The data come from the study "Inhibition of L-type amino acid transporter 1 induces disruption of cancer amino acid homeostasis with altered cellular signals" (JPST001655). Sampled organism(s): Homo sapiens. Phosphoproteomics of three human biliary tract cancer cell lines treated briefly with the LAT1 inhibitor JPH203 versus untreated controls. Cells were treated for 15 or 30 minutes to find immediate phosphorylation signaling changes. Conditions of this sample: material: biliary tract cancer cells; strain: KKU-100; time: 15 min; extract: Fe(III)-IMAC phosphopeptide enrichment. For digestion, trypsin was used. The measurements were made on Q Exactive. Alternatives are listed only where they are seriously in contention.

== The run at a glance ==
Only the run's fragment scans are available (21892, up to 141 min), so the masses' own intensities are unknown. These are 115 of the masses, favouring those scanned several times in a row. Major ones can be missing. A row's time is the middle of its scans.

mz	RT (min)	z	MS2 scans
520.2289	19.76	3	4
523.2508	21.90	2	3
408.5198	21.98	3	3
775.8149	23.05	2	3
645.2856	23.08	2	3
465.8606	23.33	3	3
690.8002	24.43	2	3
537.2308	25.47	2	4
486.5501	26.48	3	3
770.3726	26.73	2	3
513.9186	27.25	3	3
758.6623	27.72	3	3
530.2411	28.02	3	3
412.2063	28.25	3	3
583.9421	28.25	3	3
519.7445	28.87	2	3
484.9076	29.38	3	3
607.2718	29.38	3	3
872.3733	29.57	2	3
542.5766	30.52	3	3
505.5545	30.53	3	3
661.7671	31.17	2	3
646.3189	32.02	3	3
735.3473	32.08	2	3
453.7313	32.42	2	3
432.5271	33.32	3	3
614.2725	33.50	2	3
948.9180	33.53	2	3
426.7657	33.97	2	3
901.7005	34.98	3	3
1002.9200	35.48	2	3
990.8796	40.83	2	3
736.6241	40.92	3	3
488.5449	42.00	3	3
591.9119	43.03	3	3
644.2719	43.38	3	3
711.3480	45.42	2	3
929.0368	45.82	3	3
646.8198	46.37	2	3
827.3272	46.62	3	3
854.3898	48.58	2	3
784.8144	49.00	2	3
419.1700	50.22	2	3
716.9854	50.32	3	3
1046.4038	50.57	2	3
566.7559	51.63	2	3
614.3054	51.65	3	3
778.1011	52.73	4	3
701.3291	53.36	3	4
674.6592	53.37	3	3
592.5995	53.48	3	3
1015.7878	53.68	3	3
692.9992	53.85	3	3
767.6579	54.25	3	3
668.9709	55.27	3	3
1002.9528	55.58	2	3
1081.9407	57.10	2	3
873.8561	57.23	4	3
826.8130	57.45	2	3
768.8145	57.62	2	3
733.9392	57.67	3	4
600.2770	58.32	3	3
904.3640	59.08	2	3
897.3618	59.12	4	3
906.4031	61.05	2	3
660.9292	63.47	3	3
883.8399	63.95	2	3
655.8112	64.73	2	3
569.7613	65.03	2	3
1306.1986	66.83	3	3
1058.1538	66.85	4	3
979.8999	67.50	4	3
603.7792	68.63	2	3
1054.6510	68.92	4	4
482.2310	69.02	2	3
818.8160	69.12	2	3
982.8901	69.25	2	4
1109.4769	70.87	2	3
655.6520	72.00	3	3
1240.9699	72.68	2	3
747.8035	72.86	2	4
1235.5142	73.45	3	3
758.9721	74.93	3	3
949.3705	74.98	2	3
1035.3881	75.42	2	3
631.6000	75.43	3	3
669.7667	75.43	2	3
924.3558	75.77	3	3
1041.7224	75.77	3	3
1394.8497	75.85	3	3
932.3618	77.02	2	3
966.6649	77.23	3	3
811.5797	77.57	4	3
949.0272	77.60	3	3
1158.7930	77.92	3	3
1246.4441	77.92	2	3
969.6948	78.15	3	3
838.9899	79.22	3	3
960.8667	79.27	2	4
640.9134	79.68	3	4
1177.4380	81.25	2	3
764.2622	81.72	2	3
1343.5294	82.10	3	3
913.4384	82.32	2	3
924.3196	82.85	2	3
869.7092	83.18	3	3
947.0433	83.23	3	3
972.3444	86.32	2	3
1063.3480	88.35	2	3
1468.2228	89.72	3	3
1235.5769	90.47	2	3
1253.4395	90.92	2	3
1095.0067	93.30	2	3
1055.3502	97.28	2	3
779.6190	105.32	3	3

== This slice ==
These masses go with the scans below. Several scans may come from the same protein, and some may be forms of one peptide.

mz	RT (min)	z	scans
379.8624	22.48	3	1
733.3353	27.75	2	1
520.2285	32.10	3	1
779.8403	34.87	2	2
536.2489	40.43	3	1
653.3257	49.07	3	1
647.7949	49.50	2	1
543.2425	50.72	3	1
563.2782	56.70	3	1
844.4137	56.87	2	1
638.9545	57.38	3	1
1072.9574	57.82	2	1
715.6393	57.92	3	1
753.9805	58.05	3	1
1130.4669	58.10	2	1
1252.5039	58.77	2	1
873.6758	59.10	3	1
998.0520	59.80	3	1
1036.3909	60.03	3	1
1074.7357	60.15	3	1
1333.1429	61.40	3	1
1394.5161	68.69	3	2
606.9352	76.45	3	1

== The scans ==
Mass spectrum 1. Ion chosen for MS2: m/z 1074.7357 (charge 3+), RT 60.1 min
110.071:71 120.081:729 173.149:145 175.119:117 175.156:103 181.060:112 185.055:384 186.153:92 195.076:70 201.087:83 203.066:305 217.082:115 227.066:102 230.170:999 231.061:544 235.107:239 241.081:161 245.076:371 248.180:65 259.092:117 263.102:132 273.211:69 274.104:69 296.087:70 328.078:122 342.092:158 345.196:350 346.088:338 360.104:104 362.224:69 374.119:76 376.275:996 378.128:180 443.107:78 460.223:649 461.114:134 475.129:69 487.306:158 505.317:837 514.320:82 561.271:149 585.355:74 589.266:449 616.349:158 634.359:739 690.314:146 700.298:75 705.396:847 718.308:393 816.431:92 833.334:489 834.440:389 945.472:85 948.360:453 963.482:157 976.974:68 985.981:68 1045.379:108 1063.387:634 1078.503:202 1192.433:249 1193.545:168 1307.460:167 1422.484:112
Best hit: [TMT6plex]-DDEEDDDEDDDDDDFDDEEAEEK[TMT6plex] 99%
Identified fragments: 376.275 = y1, 505.317 = y2, 634.359 = y3, 705.396 = y4, 834.440 = y5, 963.482 = y6, 1078.503 = y7, 1193.545 = y8, 345.196 = b1, 460.223 = b2, 589.266 = b3, 718.308 = b4, 833.334 = b5, 948.360 = b6, 1063.387 = b7, 1192.433 = b8, 1307.460 = b9, 1422.484 = b10, 487.306 = y2-18, 616.349 = y3-18, 816.431 = y5-18, 945.472 = y6-18, 700.298 = b4-18, 1045.379 = b7-18, 561.271 = a3, 690.314 = a4, 201.087 = internal EA, 203.066 = internal DD-28, 217.082 = internal DE-28, 227.066 = internal DE-18, 231.061 = internal DD, 235.107 = internal DF-28, 241.081 = internal EE-18, 245.076 = internal DE, 259.092 = internal EE, 263.102 = internal DF, 342.092 = internal EDD-18, 346.088 = internal DDD, 360.104 = internal EDD, 374.119 = internal DEE, 378.128 = internal DDF, 461.114 = internal DDDD, 475.129 = internal EDDD, 120.081 = immonium F, 230.170 = cleaved tag

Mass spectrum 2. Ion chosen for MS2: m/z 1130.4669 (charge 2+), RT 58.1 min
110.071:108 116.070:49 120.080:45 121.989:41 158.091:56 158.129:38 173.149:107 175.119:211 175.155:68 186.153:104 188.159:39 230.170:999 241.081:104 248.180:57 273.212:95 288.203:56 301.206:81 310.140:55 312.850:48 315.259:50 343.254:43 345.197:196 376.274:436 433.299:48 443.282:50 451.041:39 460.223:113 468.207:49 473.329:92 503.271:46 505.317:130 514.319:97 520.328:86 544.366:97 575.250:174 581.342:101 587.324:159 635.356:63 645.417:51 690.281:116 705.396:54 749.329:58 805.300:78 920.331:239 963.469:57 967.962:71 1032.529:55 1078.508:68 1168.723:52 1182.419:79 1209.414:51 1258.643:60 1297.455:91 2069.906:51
Compared with scan 1, the neutral mass is about 962.27 Da lighter. The peaks in common include that scan's b1, b2, y1, y2, y4 and y7.
Best hit: [TMT6plex]-DDDDDDFDDEEAEEK[TMT6plex] 99%
Identified fragments: 376.274 = y1, 505.317 = y2, 705.396 = y4, 1078.508 = y7, 345.197 = b1, 460.223 = b2, 575.250 = b3, 690.281 = b4, 805.300 = b5, 920.331 = b6, 1182.419 = b8, 1297.455 = b9, 120.080 = immonium F, 230.170 = cleaved tag

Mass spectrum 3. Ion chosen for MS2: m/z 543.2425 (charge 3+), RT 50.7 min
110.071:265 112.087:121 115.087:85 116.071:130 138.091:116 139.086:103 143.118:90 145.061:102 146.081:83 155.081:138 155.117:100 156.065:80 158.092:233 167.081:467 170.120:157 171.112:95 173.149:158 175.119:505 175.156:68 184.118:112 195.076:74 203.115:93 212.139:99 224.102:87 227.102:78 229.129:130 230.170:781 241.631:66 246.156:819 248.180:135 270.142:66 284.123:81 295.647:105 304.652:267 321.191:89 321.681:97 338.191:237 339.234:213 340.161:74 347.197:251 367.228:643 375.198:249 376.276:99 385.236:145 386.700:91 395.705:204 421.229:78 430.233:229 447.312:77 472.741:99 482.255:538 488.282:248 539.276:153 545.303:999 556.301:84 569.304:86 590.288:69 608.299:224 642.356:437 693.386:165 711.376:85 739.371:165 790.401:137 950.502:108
Best hit: [TMT6plex]-HN[Deamidated]GS[Phospho]LS[Phospho]PGLEAR 90%
Identified fragments: 175.119 = y1, 246.156 = y2, 375.198 = y3, 488.282 = y4, 545.303 = y5, 642.356 = y6, 321.681 = y6(2+), 367.228 = b1, 184.118 = b1(2+), 482.255 = b2, 241.631 = b2(2+), 539.276 = b3, 270.142 = b3(2+), 158.092 = y1-17, 229.129 = y2-17, 711.376 = y7-98, 608.299 = b4-98, 304.652 = b4-98(2+), 339.234 = a1, 143.118 = internal GL-28, 155.081 = internal PG, 171.112 = internal GL, 110.071 = immonium H, 112.087 = immonium R-17, 230.170 = cleaved tag

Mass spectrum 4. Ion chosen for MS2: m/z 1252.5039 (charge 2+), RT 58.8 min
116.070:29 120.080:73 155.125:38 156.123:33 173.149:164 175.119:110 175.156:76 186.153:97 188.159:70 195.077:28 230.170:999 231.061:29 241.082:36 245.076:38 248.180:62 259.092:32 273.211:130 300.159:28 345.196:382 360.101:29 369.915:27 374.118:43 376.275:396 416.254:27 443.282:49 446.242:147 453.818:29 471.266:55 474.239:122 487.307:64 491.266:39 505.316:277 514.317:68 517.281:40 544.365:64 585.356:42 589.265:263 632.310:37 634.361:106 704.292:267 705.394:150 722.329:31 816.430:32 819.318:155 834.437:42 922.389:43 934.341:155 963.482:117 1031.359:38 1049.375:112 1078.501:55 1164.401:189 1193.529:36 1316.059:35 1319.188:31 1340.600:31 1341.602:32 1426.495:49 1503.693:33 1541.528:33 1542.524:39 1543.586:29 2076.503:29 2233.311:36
Relative to scan 2, this peptide measures about 244.07 Da heavier. The peaks in common include that scan's b1, y1, y2, y4 and y7. Moved by the same mass: that scan's b2 to 704.292 (b4 here), b3 to 819.318 (b5 here), b4 to 934.341 (b6 here), b5 to 1049.375 (b7 here), b6 to 1164.401 (b8 here).
Best hit: [TMT6plex]-DEDDDDDDFDDEEAEEK[TMT6plex] 99%
Identified fragments: 376.275 = y1, 505.316 = y2, 634.361 = y3, 705.394 = y4, 834.437 = y5, 963.482 = y6, 1078.501 = y7, 1193.529 = y8, 1340.600 = y9, 345.196 = b1, 474.239 = b2, 589.265 = b3, 704.292 = b4, 819.318 = b5, 934.341 = b6, 1049.375 = b7, 1164.401 = b8, 1426.495 = b10, 1541.528 = b11, 487.307 = y2-18, 816.430 = y5-18, 1031.359 = b7-18, 446.242 = a2, 231.061 = internal DD, 241.082 = internal EE-18, 245.076 = internal ED, 259.092 = internal EE, 360.101 = internal EDD, 374.118 = internal DEE, 120.080 = immonium F, 230.170 = cleaved tag, 1341.602 = y9 13C, 1542.524 = b11 13C

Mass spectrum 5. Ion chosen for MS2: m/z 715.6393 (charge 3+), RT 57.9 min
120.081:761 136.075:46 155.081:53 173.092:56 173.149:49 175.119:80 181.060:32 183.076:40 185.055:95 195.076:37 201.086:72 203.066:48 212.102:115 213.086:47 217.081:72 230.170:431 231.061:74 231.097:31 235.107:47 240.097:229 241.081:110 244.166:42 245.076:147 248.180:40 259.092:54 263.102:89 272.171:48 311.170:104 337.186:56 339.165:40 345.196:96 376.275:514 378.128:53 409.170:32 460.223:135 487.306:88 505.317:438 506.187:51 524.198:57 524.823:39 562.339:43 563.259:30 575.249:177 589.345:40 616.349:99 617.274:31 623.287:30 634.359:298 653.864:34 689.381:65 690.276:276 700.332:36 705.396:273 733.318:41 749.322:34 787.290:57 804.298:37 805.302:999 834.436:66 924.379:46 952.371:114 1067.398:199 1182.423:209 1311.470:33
Against scan 2, the neutral mass is about 115.02 Da lighter. Recurring here: scan 2's b1, b2, b3, b4, b5, y1, y2 and y4. Moved by the same mass: scan 2's b8 to 1067.398 (b7 here), b9 to 1182.423 (b8 here).
Best hit: [TMT6plex]-DDDDDFDDEEAEEK[TMT6plex] 99%
Identified fragments: 376.275 = y1, 505.317 = y2, 634.359 = y3, 705.396 = y4, 834.436 = y5, 345.196 = b1, 460.223 = b2, 575.249 = b3, 690.276 = b4, 805.302 = b5, 952.371 = b6, 1067.398 = b7, 1182.423 = b8, 1311.470 = b9, 487.306 = y2-18, 616.349 = y3-18, 787.290 = b5-18, 924.379 = a6, 173.092 = internal EA-28, 183.076 = internal EA-18, 201.086 = internal EA, 203.066 = internal DD-28, 217.081 = internal DE-28, 231.061 = internal DD, 231.097 = internal EE-28, 235.107 = internal DF-28, 241.081 = internal EE-18, 245.076 = internal DE, 259.092 = internal EE, 263.102 = internal DF, 378.128 = internal DDF, 120.081 = immonium F, 230.170 = cleaved tag

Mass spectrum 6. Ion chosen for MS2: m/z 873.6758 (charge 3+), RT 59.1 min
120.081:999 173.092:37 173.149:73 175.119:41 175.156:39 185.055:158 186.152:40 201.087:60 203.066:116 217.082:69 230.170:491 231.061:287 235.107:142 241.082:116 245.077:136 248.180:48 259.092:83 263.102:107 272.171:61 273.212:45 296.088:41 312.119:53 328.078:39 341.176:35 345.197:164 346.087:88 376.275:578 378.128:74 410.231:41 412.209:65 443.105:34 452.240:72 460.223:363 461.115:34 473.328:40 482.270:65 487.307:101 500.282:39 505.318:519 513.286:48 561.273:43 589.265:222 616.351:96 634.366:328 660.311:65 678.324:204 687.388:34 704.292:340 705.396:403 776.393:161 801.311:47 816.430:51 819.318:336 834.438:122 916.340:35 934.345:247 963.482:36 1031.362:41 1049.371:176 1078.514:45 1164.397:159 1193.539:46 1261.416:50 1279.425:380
Against scan 4, the neutral mass is about 115.01 Da heavier. The peaks in common include scan 4's b1, y1, y2, y4, y5, y6, y7 and y8. Moved by the same mass: that scan's b2 to 589.265 (b3 here), b3 to 704.292 (b4 here), b4 to 819.318 (b5 here), b5 to 934.345 (b6 here), b6 to 1049.371 (b7 here).
Best hit: [TMT6plex]-DDEDDDDDDFDDEEAEEK[TMT6plex] 99%
Identified fragments: 376.275 = y1, 505.318 = y2, 705.396 = y4, 834.438 = y5, 963.482 = y6, 1078.514 = y7, 1193.539 = y8, 345.197 = b1, 460.223 = b2, 589.265 = b3, 704.292 = b4, 819.318 = b5, 934.345 = b6, 1049.371 = b7, 1164.397 = b8, 1279.425 = b9, 487.307 = y2-18, 616.351 = y3-18, 687.388 = y4-18, 816.430 = y5-18, 801.311 = b5-18, 916.340 = b6-18, 1031.362 = b7-18, 1261.416 = b9-18, 561.273 = a3, 173.092 = internal EA-28, 201.087 = internal EA, 203.066 = internal DD-28, 217.082 = internal DE-28, 231.061 = internal DD, 235.107 = internal DF-28, 241.082 = internal EE-18, 245.077 = internal DE, 259.092 = internal EE, 263.102 = internal DF, 346.087 = internal DDD, 378.128 = internal DDF, 461.115 = internal DDDD, 120.081 = immonium F, 230.170 = cleaved tag

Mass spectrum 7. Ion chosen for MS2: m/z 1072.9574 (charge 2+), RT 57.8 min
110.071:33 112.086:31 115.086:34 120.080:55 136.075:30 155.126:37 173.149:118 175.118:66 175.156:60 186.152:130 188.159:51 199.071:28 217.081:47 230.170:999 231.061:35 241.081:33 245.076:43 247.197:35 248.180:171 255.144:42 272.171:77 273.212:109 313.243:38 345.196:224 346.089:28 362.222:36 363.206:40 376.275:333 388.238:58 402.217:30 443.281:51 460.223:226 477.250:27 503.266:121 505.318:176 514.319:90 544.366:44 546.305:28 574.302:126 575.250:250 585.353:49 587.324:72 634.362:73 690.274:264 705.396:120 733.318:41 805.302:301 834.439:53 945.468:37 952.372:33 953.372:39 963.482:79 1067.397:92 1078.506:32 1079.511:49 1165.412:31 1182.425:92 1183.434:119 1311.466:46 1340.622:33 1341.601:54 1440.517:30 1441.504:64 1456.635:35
Same neutral mass as scan 5, at another charge and at about the same time. Recurring here: scan 5's b7, b8, b9, y1, y2, y3, y4 and y5.
Best hit: [TMT6plex]-DDDDDFDDEEAEEK[TMT6plex] 99%
Identified fragments: 376.275 = y1, 505.318 = y2, 634.362 = y3, 705.396 = y4, 834.439 = y5, 963.482 = y6, 1078.506 = y7, 345.196 = b1, 460.223 = b2, 575.250 = b3, 690.274 = b4, 805.302 = b5, 952.372 = b6, 1067.397 = b7, 1182.425 = b8, 1311.466 = b9, 1440.517 = b10, 945.468 = y6-18, 217.081 = internal DE-28, 231.061 = internal DD, 245.076 = internal DE, 346.089 = internal DDD, 120.080 = immonium F, 230.170 = cleaved tag, 953.372 = b6 13C, 1183.434 = b8 13C

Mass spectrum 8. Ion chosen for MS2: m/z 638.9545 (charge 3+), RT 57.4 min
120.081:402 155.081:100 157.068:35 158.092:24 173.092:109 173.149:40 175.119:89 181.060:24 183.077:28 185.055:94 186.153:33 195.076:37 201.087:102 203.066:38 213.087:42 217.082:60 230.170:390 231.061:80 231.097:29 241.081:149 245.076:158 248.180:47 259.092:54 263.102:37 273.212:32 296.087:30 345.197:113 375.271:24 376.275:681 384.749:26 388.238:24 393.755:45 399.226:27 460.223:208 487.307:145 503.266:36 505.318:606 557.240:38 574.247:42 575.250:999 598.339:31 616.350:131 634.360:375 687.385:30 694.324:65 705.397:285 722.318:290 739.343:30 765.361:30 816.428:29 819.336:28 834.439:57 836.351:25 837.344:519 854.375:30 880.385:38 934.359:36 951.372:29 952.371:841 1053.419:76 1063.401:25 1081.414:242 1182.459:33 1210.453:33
Compared with scan 5, the neutral mass is about 230.05 Da lighter. The peaks in common include that scan's b1, b2, b3, y1, y2, y3, y4 and y5. Moved by the same mass: scan 5's b6 to 722.318 (b4 here), b7 to 837.344 (b5 here), b8 to 952.371 (b6 here), b9 to 1081.414 (b7 here).
Best hit: [TMT6plex]-DDDFDDEEAEEK[TMT6plex] 99%
Identified fragments: 376.275 = y1, 505.318 = y2, 634.360 = y3, 705.397 = y4, 834.439 = y5, 345.197 = b1, 460.223 = b2, 575.250 = b3, 722.318 = b4, 837.344 = b5, 952.371 = b6, 1081.414 = b7, 1210.453 = b8, 487.307 = y2-18, 616.350 = y3-18, 687.385 = y4-18, 816.428 = y5-18, 557.240 = b3-18, 819.336 = b5-18, 934.359 = b6-18, 1063.401 = b7-18, 694.324 = a4, 1053.419 = a7, 1182.459 = a8, 173.092 = internal EA-28, 183.077 = internal EA-18, 201.087 = internal EA, 203.066 = internal DD-28, 217.082 = internal DE-28, 231.061 = internal DD, 231.097 = internal EE-28, 241.081 = internal EE-18, 245.076 = internal DE, 259.092 = internal EE, 263.102 = internal DF, 120.081 = immonium F, 230.170 = cleaved tag

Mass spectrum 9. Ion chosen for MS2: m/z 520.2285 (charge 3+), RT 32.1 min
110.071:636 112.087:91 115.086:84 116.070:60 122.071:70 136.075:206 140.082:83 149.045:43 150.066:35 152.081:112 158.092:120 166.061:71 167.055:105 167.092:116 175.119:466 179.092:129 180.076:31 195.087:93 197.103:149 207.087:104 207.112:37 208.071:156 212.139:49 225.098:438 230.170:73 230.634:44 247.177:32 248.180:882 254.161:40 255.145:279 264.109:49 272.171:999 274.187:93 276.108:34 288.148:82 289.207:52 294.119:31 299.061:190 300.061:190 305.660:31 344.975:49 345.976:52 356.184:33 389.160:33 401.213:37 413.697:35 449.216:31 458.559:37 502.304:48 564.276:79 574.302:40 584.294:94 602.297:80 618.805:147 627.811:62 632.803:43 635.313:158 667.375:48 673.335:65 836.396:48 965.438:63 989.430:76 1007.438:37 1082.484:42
Best hit: [TMT6plex]-SHS[Phospho]SSEAYEPR 40% or [TMT6plex]-S[Phospho]HSSSEAYEPR 30% or [TMT6plex]-SHSS[Phospho]SEAYEPR 25% or [TMT6plex]-SHSSS[Phospho]EAYEPR 5%
Identified fragments for the leading candidate: 175.119 = y1, 272.171 = y2, 401.213 = y3, 564.276 = y4, 635.313 = y5, 158.092 = y1-17, 254.161 = y2-18, 255.145 = y2-17, 1007.438 = y9-98, 305.660 = b4-98(2+), 389.160 = b5-18(2+), 413.697 = b6-98(2+), 449.216 = b7-98(2+), 289.207 = a1, 110.071 = immonium H, 112.087 = immonium R-17, 136.075 = immonium Y, 230.170 = cleaved tag

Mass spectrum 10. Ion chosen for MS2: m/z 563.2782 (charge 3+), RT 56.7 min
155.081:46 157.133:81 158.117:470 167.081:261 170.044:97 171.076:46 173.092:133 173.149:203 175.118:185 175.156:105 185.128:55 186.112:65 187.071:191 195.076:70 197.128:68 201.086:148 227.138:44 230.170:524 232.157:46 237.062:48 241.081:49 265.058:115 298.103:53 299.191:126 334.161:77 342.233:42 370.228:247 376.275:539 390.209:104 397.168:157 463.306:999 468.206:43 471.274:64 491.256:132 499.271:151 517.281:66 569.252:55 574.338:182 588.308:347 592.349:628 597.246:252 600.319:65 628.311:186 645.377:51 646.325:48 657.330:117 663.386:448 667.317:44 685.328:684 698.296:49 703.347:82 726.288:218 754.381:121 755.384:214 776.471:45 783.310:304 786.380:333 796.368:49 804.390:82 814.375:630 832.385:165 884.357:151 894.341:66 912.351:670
Best hit: [TMT6plex]-S[Phospho]AEEGELAESK[TMT6plex] 99%
Identified fragments: 376.275 = y1, 463.306 = y2, 232.157 = y2(2+), 592.349 = y3, 663.386 = y4, 776.471 = y5, 646.325 = y10(2+), 397.168 = b1, 468.206 = b2, 597.246 = b3, 726.288 = b4, 783.310 = b5, 912.351 = b6, 574.338 = y3-18, 645.377 = y4-18, 370.228 = b2-98, 499.271 = b3-98, 628.311 = b4-98, 685.328 = b5-98, 814.375 = b6-98, 894.341 = b6-18, 569.252 = a3, 698.296 = a4, 884.357 = a6, 157.133 = internal LA-28, 173.092 = internal AE-28, 185.128 = internal LA, 187.071 = internal EG, 201.086 = internal AE, 230.170 = cleaved tag

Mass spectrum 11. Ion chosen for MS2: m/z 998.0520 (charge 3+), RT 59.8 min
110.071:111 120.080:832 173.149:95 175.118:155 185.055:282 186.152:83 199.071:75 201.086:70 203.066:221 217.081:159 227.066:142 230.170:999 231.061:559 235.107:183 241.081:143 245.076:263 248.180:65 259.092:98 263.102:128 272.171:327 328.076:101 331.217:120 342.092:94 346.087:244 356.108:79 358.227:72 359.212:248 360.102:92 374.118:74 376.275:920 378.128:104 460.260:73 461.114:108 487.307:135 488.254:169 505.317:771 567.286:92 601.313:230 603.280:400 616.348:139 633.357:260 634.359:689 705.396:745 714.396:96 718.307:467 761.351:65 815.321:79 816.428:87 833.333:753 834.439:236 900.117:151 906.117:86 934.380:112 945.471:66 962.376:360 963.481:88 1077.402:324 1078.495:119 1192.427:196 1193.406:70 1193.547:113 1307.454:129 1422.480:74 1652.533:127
Compared with scan 1, the neutral mass is about 230.05 Da lighter. The peaks in common include that scan's y1, y2, y3, y4, y5 and y6. Shifted by that mass: scan 1's b3 to 359.212 (b1 here), b4 to 488.254 (b2 here), b5 to 603.280 (b3 here), b6 to 718.307 (b4 here), b7 to 833.333 (b5 here).
Best hit: [TMT6plex]-EEDDDEDDDDDDFDDEEAEEK[TMT6plex] 99%
Identified fragments: 376.275 = y1, 505.317 = y2, 634.359 = y3, 705.396 = y4, 834.439 = y5, 963.481 = y6, 359.212 = b1, 488.254 = b2, 603.280 = b3, 718.307 = b4, 833.333 = b5, 962.376 = b6, 1077.402 = b7, 1192.427 = b8, 1307.454 = b9, 1422.480 = b10, 1652.533 = b12, 487.307 = y2-18, 616.348 = y3-18, 816.428 = y5-18, 945.471 = y6-18, 815.321 = b5-18, 331.217 = a1, 460.260 = a2, 934.380 = a6, 201.086 = internal EA, 203.066 = internal DD-28, 217.081 = internal ED-28, 227.066 = internal ED-18, 231.061 = internal DD, 235.107 = internal DF-28, 241.081 = internal EE-18, 245.076 = internal ED, 259.092 = internal EE, 263.102 = internal DF, 342.092 = internal EDD-18, 346.087 = internal DDD, 356.108 = internal DEE-18, 360.102 = internal EDD, 374.118 = internal DEE, 378.128 = internal DDF, 461.114 = internal DDDD, 120.080 = immonium F, 230.170 = cleaved tag

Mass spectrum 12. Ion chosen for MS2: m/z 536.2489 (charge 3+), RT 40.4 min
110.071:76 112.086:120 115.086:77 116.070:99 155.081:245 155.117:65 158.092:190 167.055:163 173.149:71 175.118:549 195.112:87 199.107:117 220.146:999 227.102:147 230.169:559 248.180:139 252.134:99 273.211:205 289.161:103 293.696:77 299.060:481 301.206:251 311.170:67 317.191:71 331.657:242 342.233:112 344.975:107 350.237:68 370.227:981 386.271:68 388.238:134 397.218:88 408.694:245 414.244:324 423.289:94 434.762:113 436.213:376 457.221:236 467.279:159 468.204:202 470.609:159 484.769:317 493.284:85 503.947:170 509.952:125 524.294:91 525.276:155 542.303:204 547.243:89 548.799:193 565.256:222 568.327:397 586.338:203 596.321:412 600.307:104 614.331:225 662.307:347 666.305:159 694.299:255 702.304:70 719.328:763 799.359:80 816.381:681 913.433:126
Best hit: [TMT6plex]-AS[Phospho]PEPPGPESSSR 99%
Identified fragments: 175.118 = y1, 436.213 = y4, 662.307 = y6, 331.657 = y6(2+), 719.328 = y7, 816.381 = y8, 408.694 = y8(2+), 913.433 = y9, 457.221 = y9(2+), 301.206 = b1, 468.204 = b2, 565.256 = b3, 694.299 = b4, 158.092 = y1-17, 702.304 = y7-17, 799.359 = y8-17, 370.227 = b2-98, 467.279 = b3-98, 547.243 = b3-18, 596.321 = b4-98, 273.211 = a1, 666.305 = a4, 155.081 = internal PG, 195.112 = internal PP, 199.107 = internal PE-28, 227.102 = internal PE, 252.134 = internal PPG, 112.086 = immonium R-17, 230.169 = cleaved tag

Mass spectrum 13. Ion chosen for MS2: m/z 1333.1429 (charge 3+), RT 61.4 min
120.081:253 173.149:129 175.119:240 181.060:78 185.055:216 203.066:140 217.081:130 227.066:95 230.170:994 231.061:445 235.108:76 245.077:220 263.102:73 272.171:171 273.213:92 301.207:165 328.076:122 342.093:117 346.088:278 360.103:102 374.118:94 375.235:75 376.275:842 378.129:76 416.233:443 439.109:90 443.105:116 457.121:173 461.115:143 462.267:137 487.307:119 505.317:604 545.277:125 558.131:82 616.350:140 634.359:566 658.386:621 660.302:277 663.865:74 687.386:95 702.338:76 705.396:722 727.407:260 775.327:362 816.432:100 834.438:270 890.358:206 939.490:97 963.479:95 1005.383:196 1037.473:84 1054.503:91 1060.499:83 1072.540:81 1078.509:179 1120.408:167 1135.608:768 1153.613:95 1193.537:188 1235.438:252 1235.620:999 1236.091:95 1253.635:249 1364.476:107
Against scan 1, this peptide measures about 775.22 Da heavier. Shared peaks include that scan's y1, y2, y3, y4, y5, y6, y7 and y8. Moved by the same mass: scan 1's b1 to 1120.408 (b8 here), b2 to 1235.438 (b9 here), b3 to 1364.476 (b10 here).
Best hit: [TMT6plex]-ADEDDDDDDEEDDDEDDDDDDFDDEEAEEK[TMT6plex] 99%
Identified fragments: 376.275 = y1, 505.317 = y2, 634.359 = y3, 705.396 = y4, 834.438 = y5, 963.479 = y6, 1078.509 = y7, 1193.537 = y8, 301.207 = b1, 416.233 = b2, 545.277 = b3, 660.302 = b4, 775.327 = b5, 890.358 = b6, 1005.383 = b7, 1120.408 = b8, 1235.438 = b9, 1364.476 = b10, 487.307 = y2-18, 616.350 = y3-18, 687.386 = y4-18, 816.432 = y5-18, 1060.499 = y7-18, 273.213 = a1, 203.066 = internal DD-28, 217.081 = internal DE-28, 227.066 = internal DE-18, 231.061 = internal DD, 235.108 = internal DF-28, 245.077 = internal DE, 263.102 = internal DF, 342.093 = internal DED-18, 346.088 = internal DDD, 360.103 = internal DED, 374.118 = internal DEE, 378.129 = internal DDF, 461.115 = internal DDDD, 120.081 = immonium F, 230.170 = cleaved tag

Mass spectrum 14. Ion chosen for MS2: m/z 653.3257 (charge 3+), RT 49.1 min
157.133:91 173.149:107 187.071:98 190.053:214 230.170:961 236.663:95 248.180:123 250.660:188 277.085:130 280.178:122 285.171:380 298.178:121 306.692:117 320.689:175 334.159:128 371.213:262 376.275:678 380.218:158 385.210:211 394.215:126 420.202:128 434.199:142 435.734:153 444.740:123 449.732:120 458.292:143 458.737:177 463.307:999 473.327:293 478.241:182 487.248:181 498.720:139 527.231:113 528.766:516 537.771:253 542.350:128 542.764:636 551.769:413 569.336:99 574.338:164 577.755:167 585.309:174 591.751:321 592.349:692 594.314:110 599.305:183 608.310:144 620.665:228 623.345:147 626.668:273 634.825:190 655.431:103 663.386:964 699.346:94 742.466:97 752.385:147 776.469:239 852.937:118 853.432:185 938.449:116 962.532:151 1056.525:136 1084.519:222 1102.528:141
Compared with scan 10, this peptide measures about 270.14 Da heavier. Recurring here: that scan's y1, y2, y3, y4 and y5.
Best hit: [TMT6plex]-NRS[Phospho]AEEGELAESK[TMT6plex] 99%
Identified fragments: 376.275 = y1, 463.307 = y2, 592.349 = y3, 663.386 = y4, 776.469 = y5, 962.532 = y7, 250.660 = b2(2+), 334.159 = b3(2+), 434.199 = b5(2+), 498.720 = b6(2+), 527.231 = b7(2+), 591.751 = b8(2+), 574.338 = y3-18, 569.336 = b3-98, 285.171 = b3-98(2+), 320.689 = b4-98(2+), 385.210 = b5-98(2+), 449.732 = b6-98(2+), 478.241 = b7-98(2+), 1084.519 = b8-98, 542.764 = b8-98(2+), 599.305 = b9-98(2+), 634.825 = b10-98(2+), 699.346 = b11-98(2+), 620.665 = parent-98(3+), 187.071 = internal EG, 230.170 = cleaved tag

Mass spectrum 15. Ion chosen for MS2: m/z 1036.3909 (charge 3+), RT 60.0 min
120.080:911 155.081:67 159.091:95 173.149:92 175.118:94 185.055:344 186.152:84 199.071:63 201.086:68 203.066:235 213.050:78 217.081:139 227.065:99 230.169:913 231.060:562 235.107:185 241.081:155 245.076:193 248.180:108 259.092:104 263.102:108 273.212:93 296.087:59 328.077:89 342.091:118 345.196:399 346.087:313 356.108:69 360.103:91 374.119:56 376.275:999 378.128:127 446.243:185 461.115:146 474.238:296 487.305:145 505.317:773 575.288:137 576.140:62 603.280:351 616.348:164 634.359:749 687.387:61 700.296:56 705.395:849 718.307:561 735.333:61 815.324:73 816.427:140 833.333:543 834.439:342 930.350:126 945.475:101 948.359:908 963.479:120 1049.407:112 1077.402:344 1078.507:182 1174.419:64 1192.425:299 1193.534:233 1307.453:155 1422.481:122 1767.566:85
Compared with scan 11, this peptide measures about 115.02 Da heavier. The peaks in common include scan 11's y1, y2, y3, y4, y5 and y6. Moved by the same mass: that scan's b1 to 474.238 (b2 here), b2 to 603.280 (b3 here), b3 to 718.307 (b4 here), b4 to 833.333 (b5 here), b5 to 948.359 (b6 here).
Best hit: [TMT6plex]-DEEDDDEDDDDDDFDDEEAEEK[TMT6plex] 99%
Identified fragments: 376.275 = y1, 505.317 = y2, 634.359 = y3, 705.395 = y4, 834.439 = y5, 963.479 = y6, 1078.507 = y7, 1193.534 = y8, 345.196 = b1, 474.238 = b2, 603.280 = b3, 718.307 = b4, 833.333 = b5, 948.359 = b6, 1077.402 = b7, 1192.425 = b8, 1307.453 = b9, 1422.481 = b10, 1767.566 = b13, 487.305 = y2-18, 616.348 = y3-18, 687.387 = y4-18, 816.427 = y5-18, 945.475 = y6-18, 700.296 = b4-18, 815.324 = b5-18, 930.350 = b6-18, 1174.419 = b8-18, 446.243 = a2, 575.288 = a3, 1049.407 = a7, 201.086 = internal EA, 203.066 = internal DD-28, 217.081 = internal ED-28, 227.065 = internal ED-18, 231.060 = internal DD, 235.107 = internal DF-28, 241.081 = internal EE-18, 245.076 = internal ED, 259.092 = internal EE, 263.102 = internal DF, 342.091 = internal EDD-18, 346.087 = internal DDD, 356.108 = internal EED-18, 360.103 = internal EDD, 374.119 = internal EED, 378.128 = internal DDF, 461.115 = internal DDDD, 120.080 = immonium F, 230.169 = cleaved tag

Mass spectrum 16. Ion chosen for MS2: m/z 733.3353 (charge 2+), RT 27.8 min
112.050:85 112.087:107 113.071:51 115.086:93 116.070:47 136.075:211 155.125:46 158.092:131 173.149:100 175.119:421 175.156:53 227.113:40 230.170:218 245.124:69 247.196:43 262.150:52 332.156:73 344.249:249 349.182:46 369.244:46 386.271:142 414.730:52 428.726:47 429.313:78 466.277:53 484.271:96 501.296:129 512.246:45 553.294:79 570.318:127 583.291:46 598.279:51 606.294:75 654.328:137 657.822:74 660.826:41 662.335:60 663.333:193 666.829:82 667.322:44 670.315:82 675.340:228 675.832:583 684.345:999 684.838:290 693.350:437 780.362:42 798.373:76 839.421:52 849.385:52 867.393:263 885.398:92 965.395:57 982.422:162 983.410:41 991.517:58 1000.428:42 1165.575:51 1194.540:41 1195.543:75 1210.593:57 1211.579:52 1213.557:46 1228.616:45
Best hit: [TMT6plex]-RDS[Phospho]QGTYSSR 98%
Identified fragments: 175.119 = y1, 262.150 = y2, 349.182 = y3, 512.246 = y4, 670.315 = y6, 798.373 = y7, 386.271 = b1, 501.296 = b2, 158.092 = y1-17, 245.124 = y2-17, 332.156 = y3-17, 780.362 = y7-18, 867.393 = y8-98, 982.422 = y9-98, 484.271 = b2-17, 570.318 = b3-98, 428.726 = b6-98(2+), 684.345 = parent-98(2+), 112.087 = immonium R-17, 136.075 = immonium Y, 230.170 = cleaved tag

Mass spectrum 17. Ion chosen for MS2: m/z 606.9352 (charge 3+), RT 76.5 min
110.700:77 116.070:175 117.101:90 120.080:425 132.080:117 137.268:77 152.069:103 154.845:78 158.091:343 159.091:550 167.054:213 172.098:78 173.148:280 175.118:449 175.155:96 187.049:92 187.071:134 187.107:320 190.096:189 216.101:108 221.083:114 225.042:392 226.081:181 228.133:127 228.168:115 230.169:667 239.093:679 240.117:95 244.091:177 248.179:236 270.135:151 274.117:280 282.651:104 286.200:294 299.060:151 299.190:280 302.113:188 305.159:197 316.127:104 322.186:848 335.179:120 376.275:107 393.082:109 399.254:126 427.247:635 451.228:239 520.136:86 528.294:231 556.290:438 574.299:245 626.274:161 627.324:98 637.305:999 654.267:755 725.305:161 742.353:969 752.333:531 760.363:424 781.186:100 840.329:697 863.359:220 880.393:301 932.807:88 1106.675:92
Best hit: [TMT6plex]-S[Phospho]QEADVQDWEFR 99%
Identified fragments: 175.118 = y1, 322.186 = y2, 451.228 = y3, 637.305 = y4, 752.333 = y5, 880.393 = y6, 654.267 = b3, 725.305 = b4, 840.329 = b5, 158.091 = y1-17, 305.159 = y2-17, 863.359 = y6-17, 427.247 = b2-98, 556.290 = b3-98, 627.324 = b4-98, 742.353 = b5-98, 626.274 = a3, 187.071 = internal AD, 228.133 = internal VQ, 244.091 = internal QD, 274.117 = internal DW-28, 302.113 = internal DW, 316.127 = internal WE, 120.080 = immonium F, 159.091 = immonium W, 230.169 = cleaved tag

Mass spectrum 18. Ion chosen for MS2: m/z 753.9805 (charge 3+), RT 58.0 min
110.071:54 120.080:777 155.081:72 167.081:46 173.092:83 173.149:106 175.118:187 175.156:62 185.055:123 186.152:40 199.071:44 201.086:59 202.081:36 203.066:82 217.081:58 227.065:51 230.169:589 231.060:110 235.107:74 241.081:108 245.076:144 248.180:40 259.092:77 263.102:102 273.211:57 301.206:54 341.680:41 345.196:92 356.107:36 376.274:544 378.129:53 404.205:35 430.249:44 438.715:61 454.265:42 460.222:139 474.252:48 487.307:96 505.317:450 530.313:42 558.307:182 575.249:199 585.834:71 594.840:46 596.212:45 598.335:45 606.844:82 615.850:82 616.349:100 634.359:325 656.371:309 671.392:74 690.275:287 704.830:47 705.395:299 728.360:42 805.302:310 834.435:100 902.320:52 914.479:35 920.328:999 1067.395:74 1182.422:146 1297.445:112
Same neutral mass as scan 2, at another charge and at about the same time. Recurring here: that scan's b4, b5, b6, b8, b9, y1, y2 and y4.
Best hit: [TMT6plex]-DDDDDDFDDEEAEEK[TMT6plex] 99%
Identified fragments: 376.274 = y1, 505.317 = y2, 634.359 = y3, 705.395 = y4, 834.435 = y5, 345.196 = b1, 460.222 = b2, 575.249 = b3, 690.275 = b4, 805.302 = b5, 920.328 = b6, 1067.395 = b7, 1182.422 = b8, 1297.445 = b9, 487.307 = y2-18, 616.349 = y3-18, 902.320 = b6-18, 173.092 = internal EA-28, 201.086 = internal EA, 203.066 = internal DD-28, 217.081 = internal DE-28, 227.065 = internal DE-18, 231.060 = internal DD, 235.107 = internal DF-28, 241.081 = internal EE-18, 245.076 = internal DE, 259.092 = internal EE, 263.102 = internal DF, 378.129 = internal DDF, 120.080 = immonium F, 230.169 = cleaved tag

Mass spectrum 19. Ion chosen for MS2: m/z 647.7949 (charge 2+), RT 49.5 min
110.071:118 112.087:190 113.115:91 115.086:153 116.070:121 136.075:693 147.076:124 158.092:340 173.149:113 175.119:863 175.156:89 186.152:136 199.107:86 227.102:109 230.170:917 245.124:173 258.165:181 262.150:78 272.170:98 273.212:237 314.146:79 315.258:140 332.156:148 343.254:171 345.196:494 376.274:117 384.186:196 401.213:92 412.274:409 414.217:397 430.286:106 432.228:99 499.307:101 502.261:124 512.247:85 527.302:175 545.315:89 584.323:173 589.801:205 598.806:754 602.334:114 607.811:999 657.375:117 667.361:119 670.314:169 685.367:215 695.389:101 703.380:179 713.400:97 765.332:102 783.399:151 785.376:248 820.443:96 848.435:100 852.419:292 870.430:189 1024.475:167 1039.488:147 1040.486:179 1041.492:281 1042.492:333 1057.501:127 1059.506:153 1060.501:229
Best hit: [TMT6plex]-DS[Phospho]LGTYSSR 98%
Identified fragments: 175.119 = y1, 262.150 = y2, 512.247 = y4, 670.314 = y6, 783.399 = y7, 345.196 = b1, 158.092 = y1-17, 245.124 = y2-17, 332.156 = y3-17, 852.419 = y8-98, 414.217 = b2-98, 527.302 = b3-98, 584.323 = b4-98, 685.367 = b5-98, 765.332 = b5-18, 848.435 = b6-98, 598.806 = parent-98(2+), 112.087 = immonium R-17, 136.075 = immonium Y, 230.170 = cleaved tag

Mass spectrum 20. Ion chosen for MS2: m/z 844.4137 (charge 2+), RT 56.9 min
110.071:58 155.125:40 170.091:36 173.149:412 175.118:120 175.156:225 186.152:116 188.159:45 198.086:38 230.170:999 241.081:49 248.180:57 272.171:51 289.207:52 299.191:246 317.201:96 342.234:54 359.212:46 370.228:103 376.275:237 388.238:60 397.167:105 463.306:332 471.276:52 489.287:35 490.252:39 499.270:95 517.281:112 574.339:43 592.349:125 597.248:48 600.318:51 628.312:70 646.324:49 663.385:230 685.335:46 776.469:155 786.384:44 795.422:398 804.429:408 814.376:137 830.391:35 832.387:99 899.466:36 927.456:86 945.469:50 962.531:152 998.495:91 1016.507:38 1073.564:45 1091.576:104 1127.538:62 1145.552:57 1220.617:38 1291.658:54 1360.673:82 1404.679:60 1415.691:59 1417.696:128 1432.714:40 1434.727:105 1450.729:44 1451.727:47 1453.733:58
The same neutral mass as scan 10, at another charge and at about the same time. Recurring here: that scan's b1, b3, y1, y2, y3, y4 and y5.
Best hit: [TMT6plex]-S[Phospho]AEEGELAESK[TMT6plex] 99%
Identified fragments: 376.275 = y1, 463.306 = y2, 592.349 = y3, 663.385 = y4, 776.469 = y5, 962.531 = y7, 1091.576 = y8, 1220.617 = y9, 1291.658 = y10, 397.167 = b1, 597.248 = b3, 574.339 = y3-18, 1073.564 = y8-18, 370.228 = b2-98, 499.270 = b3-98, 628.312 = b4-98, 685.335 = b5-98, 814.376 = b6-98, 927.456 = b7-98, 998.495 = b8-98, 1127.538 = b9-98, 795.422 = parent-98(2+), 230.170 = cleaved tag

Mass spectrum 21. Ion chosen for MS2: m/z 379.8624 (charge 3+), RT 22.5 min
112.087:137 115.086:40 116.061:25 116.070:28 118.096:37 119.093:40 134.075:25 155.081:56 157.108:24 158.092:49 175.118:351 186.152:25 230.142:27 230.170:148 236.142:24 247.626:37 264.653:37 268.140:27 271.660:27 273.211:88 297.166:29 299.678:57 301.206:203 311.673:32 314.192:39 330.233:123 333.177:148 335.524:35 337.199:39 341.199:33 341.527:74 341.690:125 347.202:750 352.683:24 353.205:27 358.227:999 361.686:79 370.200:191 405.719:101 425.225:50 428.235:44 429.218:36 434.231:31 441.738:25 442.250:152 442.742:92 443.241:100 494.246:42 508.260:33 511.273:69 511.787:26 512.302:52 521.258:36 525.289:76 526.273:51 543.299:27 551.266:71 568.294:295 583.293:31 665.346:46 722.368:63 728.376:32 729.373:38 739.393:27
Best hit: [TMT6plex]-AGPGS[Phospho]QRR 99%
Identified fragments: 175.118 = y1, 230.142 = y3(2+), 301.206 = b1, 358.227 = b2, 512.302 = b4, 157.108 = y1-18, 158.092 = y1-17, 314.192 = y2-17, 442.250 = y3-17, 264.653 = y4-98(2+), 341.690 = y6-98(2+), 739.393 = y7-98, 370.200 = y7-98(2+), 273.211 = a1, 330.233 = a2, 347.202 = parent-98(3+), 155.081 = internal GP, 112.087 = immonium R-17, 230.170 = cleaved tag

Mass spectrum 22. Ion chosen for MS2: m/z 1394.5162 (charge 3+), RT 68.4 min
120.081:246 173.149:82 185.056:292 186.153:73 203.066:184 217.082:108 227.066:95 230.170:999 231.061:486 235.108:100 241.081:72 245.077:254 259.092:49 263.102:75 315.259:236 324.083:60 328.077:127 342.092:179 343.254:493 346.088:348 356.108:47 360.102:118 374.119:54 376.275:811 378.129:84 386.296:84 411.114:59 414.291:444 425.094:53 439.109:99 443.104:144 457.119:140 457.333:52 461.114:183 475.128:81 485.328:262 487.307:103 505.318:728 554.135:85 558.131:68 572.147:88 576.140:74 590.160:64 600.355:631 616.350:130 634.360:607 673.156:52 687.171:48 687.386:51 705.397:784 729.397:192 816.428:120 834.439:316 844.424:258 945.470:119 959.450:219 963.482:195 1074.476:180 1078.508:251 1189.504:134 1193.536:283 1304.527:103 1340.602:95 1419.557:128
Relative to scan 13, this peptide measures about 184.12 Da heavier. Shared peaks include scan 13's y1, y2, y3, y4, y5, y6, y7 and y8. Shifted by that mass: scan 13's b1 to 485.328 (b3 here), b2 to 600.355 (b4 here), b3 to 729.397 (b5 here), b4 to 844.424 (b6 here), b5 to 959.450 (b7 here).
Best hit: [TMT6plex]-LAADEDDDDDDEEDDDEDDDDDDFDDEEAEEK[TMT6plex] 99%
Identified fragments: 376.275 = y1, 505.318 = y2, 634.360 = y3, 705.397 = y4, 834.439 = y5, 963.482 = y6, 1078.508 = y7, 1193.536 = y8, 1340.602 = y9, 343.254 = b1, 414.291 = b2, 485.328 = b3, 600.355 = b4, 729.397 = b5, 844.424 = b6, 959.450 = b7, 1074.476 = b8, 1189.504 = b9, 1304.527 = b10, 1419.557 = b11, 487.307 = y2-18, 616.350 = y3-18, 687.386 = y4-18, 816.428 = y5-18, 945.470 = y6-18, 315.259 = a1, 386.296 = a2, 457.333 = a3, 203.066 = internal DD-28, 217.082 = internal DE-28, 227.066 = internal DE-18, 231.061 = internal DD, 235.108 = internal DF-28, 241.081 = internal EE-18, 245.077 = internal DE, 259.092 = internal EE, 263.102 = internal DF, 342.092 = internal DED-18, 346.088 = internal DDD, 356.108 = internal DEE-18, 360.102 = internal DED, 374.119 = internal DEE, 378.129 = internal DDF, 461.114 = internal DDDD, 475.128 = internal DEDD, 120.081 = immonium F, 230.170 = cleaved tag

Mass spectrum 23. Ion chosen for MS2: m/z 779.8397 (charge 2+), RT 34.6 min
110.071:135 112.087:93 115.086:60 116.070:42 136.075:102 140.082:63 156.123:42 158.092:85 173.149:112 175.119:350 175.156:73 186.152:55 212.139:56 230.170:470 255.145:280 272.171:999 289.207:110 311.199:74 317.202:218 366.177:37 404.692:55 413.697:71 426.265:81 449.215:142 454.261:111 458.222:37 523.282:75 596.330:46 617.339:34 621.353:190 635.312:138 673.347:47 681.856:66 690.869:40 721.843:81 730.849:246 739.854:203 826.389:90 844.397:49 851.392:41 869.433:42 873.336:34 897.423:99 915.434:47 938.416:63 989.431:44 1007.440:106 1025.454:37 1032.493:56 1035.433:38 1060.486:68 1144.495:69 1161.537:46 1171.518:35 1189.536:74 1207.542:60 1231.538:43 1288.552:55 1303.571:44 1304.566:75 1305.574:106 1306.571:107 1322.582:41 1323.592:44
Best hit: [TMT6plex]-SHS[Phospho]SSEAYEPR 98%
Identified fragments: 175.119 = y1, 272.171 = y2, 635.312 = y5, 851.392 = y7, 938.416 = y8, 317.202 = b1, 454.261 = b2, 158.092 = y1-17, 255.145 = y2-17, 1007.440 = y9-98, 1144.495 = y10-98, 523.282 = b3-98, 826.389 = b6-98, 413.697 = b6-98(2+), 897.423 = b7-98, 449.215 = b7-98(2+), 1060.486 = b8-98, 1189.536 = b9-98, 289.207 = a1, 426.265 = a2, 730.849 = parent-98(2+), 110.071 = immonium H, 112.087 = immonium R-17, 136.075 = immonium Y, 230.170 = cleaved tag

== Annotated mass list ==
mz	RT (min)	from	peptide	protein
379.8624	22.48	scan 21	[TMT6plex]-AGPGS[Phospho]QRR	AHNAK2
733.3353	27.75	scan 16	[TMT6plex]-RDS[Phospho]QGTYSSR	TNKS1BP1
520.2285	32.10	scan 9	[TMT6plex]-SHS[Phospho]SSEAYEPR (site uncertain)	AHNAK2
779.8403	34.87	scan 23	[TMT6plex]-SHS[Phospho]SSEAYEPR	AHNAK2
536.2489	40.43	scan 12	[TMT6plex]-AS[Phospho]PEPPGPESSSR	TNKS1BP1
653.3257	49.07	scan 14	[TMT6plex]-NRS[Phospho]AEEGELAESK[TMT6plex]	TNKS1BP1
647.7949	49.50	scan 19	[TMT6plex]-DS[Phospho]LGTYSSR	TNKS1BP1
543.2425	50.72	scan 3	[TMT6plex]-HN[Deamidated]GS[Phospho]LS[Phospho]PGLEAR	TNKS1BP1
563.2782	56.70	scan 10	[TMT6plex]-S[Phospho]AEEGELAESK[TMT6plex]	TNKS1BP1
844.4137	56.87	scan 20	[TMT6plex]-S[Phospho]AEEGELAESK[TMT6plex]	TNKS1BP1
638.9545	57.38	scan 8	[TMT6plex]-DDDFDDEEAEEK[TMT6plex]	NPM1
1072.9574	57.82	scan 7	[TMT6plex]-DDDDDFDDEEAEEK[TMT6plex]	NPM1
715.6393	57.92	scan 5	[TMT6plex]-DDDDDFDDEEAEEK[TMT6plex]	NPM1
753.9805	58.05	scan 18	[TMT6plex]-DDDDDDFDDEEAEEK[TMT6plex]	NPM1
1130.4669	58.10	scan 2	[TMT6plex]-DDDDDDFDDEEAEEK[TMT6plex]	NPM1
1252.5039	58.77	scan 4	[TMT6plex]-DEDDDDDDFDDEEAEEK[TMT6plex]	NPM1
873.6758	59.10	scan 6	[TMT6plex]-DDEDDDDDDFDDEEAEEK[TMT6plex]	NPM1
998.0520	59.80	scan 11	[TMT6plex]-EEDDDEDDDDDDFDDEEAEEK[TMT6plex]	NPM1
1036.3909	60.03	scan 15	[TMT6plex]-DEEDDDEDDDDDDFDDEEAEEK[TMT6plex]	NPM1
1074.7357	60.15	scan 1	[TMT6plex]-DDEEDDDEDDDDDDFDDEEAEEK[TMT6plex]	NPM1
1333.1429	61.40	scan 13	[TMT6plex]-ADEDDDDDDEEDDDEDDDDDDFDDEEAEEK[TMT6plex]	NPM1
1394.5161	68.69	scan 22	[TMT6plex]-LAADEDDDDDDEEDDDEDDDDDDFDDEEAEEK[TMT6plex]	NPM1
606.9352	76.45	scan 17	[TMT6plex]-S[Phospho]QEADVQDWEFR	TNKS1BP1

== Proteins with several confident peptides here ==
- Scans 1, 2, 4, 5, 6, 7, 8, 11, 13, 15, 18 and 22: 10 peptides of Nucleophosmin (NPM1, P06748). These scans cover residues 158-189 of its 294 residues.
- Scans 3, 10, 12, 14, 16, 17, 19 and 20: 7 peptides of 182 kDa tankyrase-1-binding protein (TNKS1BP1, Q9C0C2). These scans cover residues 671-683, 836-847, 849-858, 871-879, 1380-1391 and 1664-1676 of its 1729 residues.
- Scans 9, 21 and 23: 2 peptides of Protein AHNAK2 (AHNAK2, Q8IVF2). These scans cover residues 278-288 and 313-320 of its 5795 residues.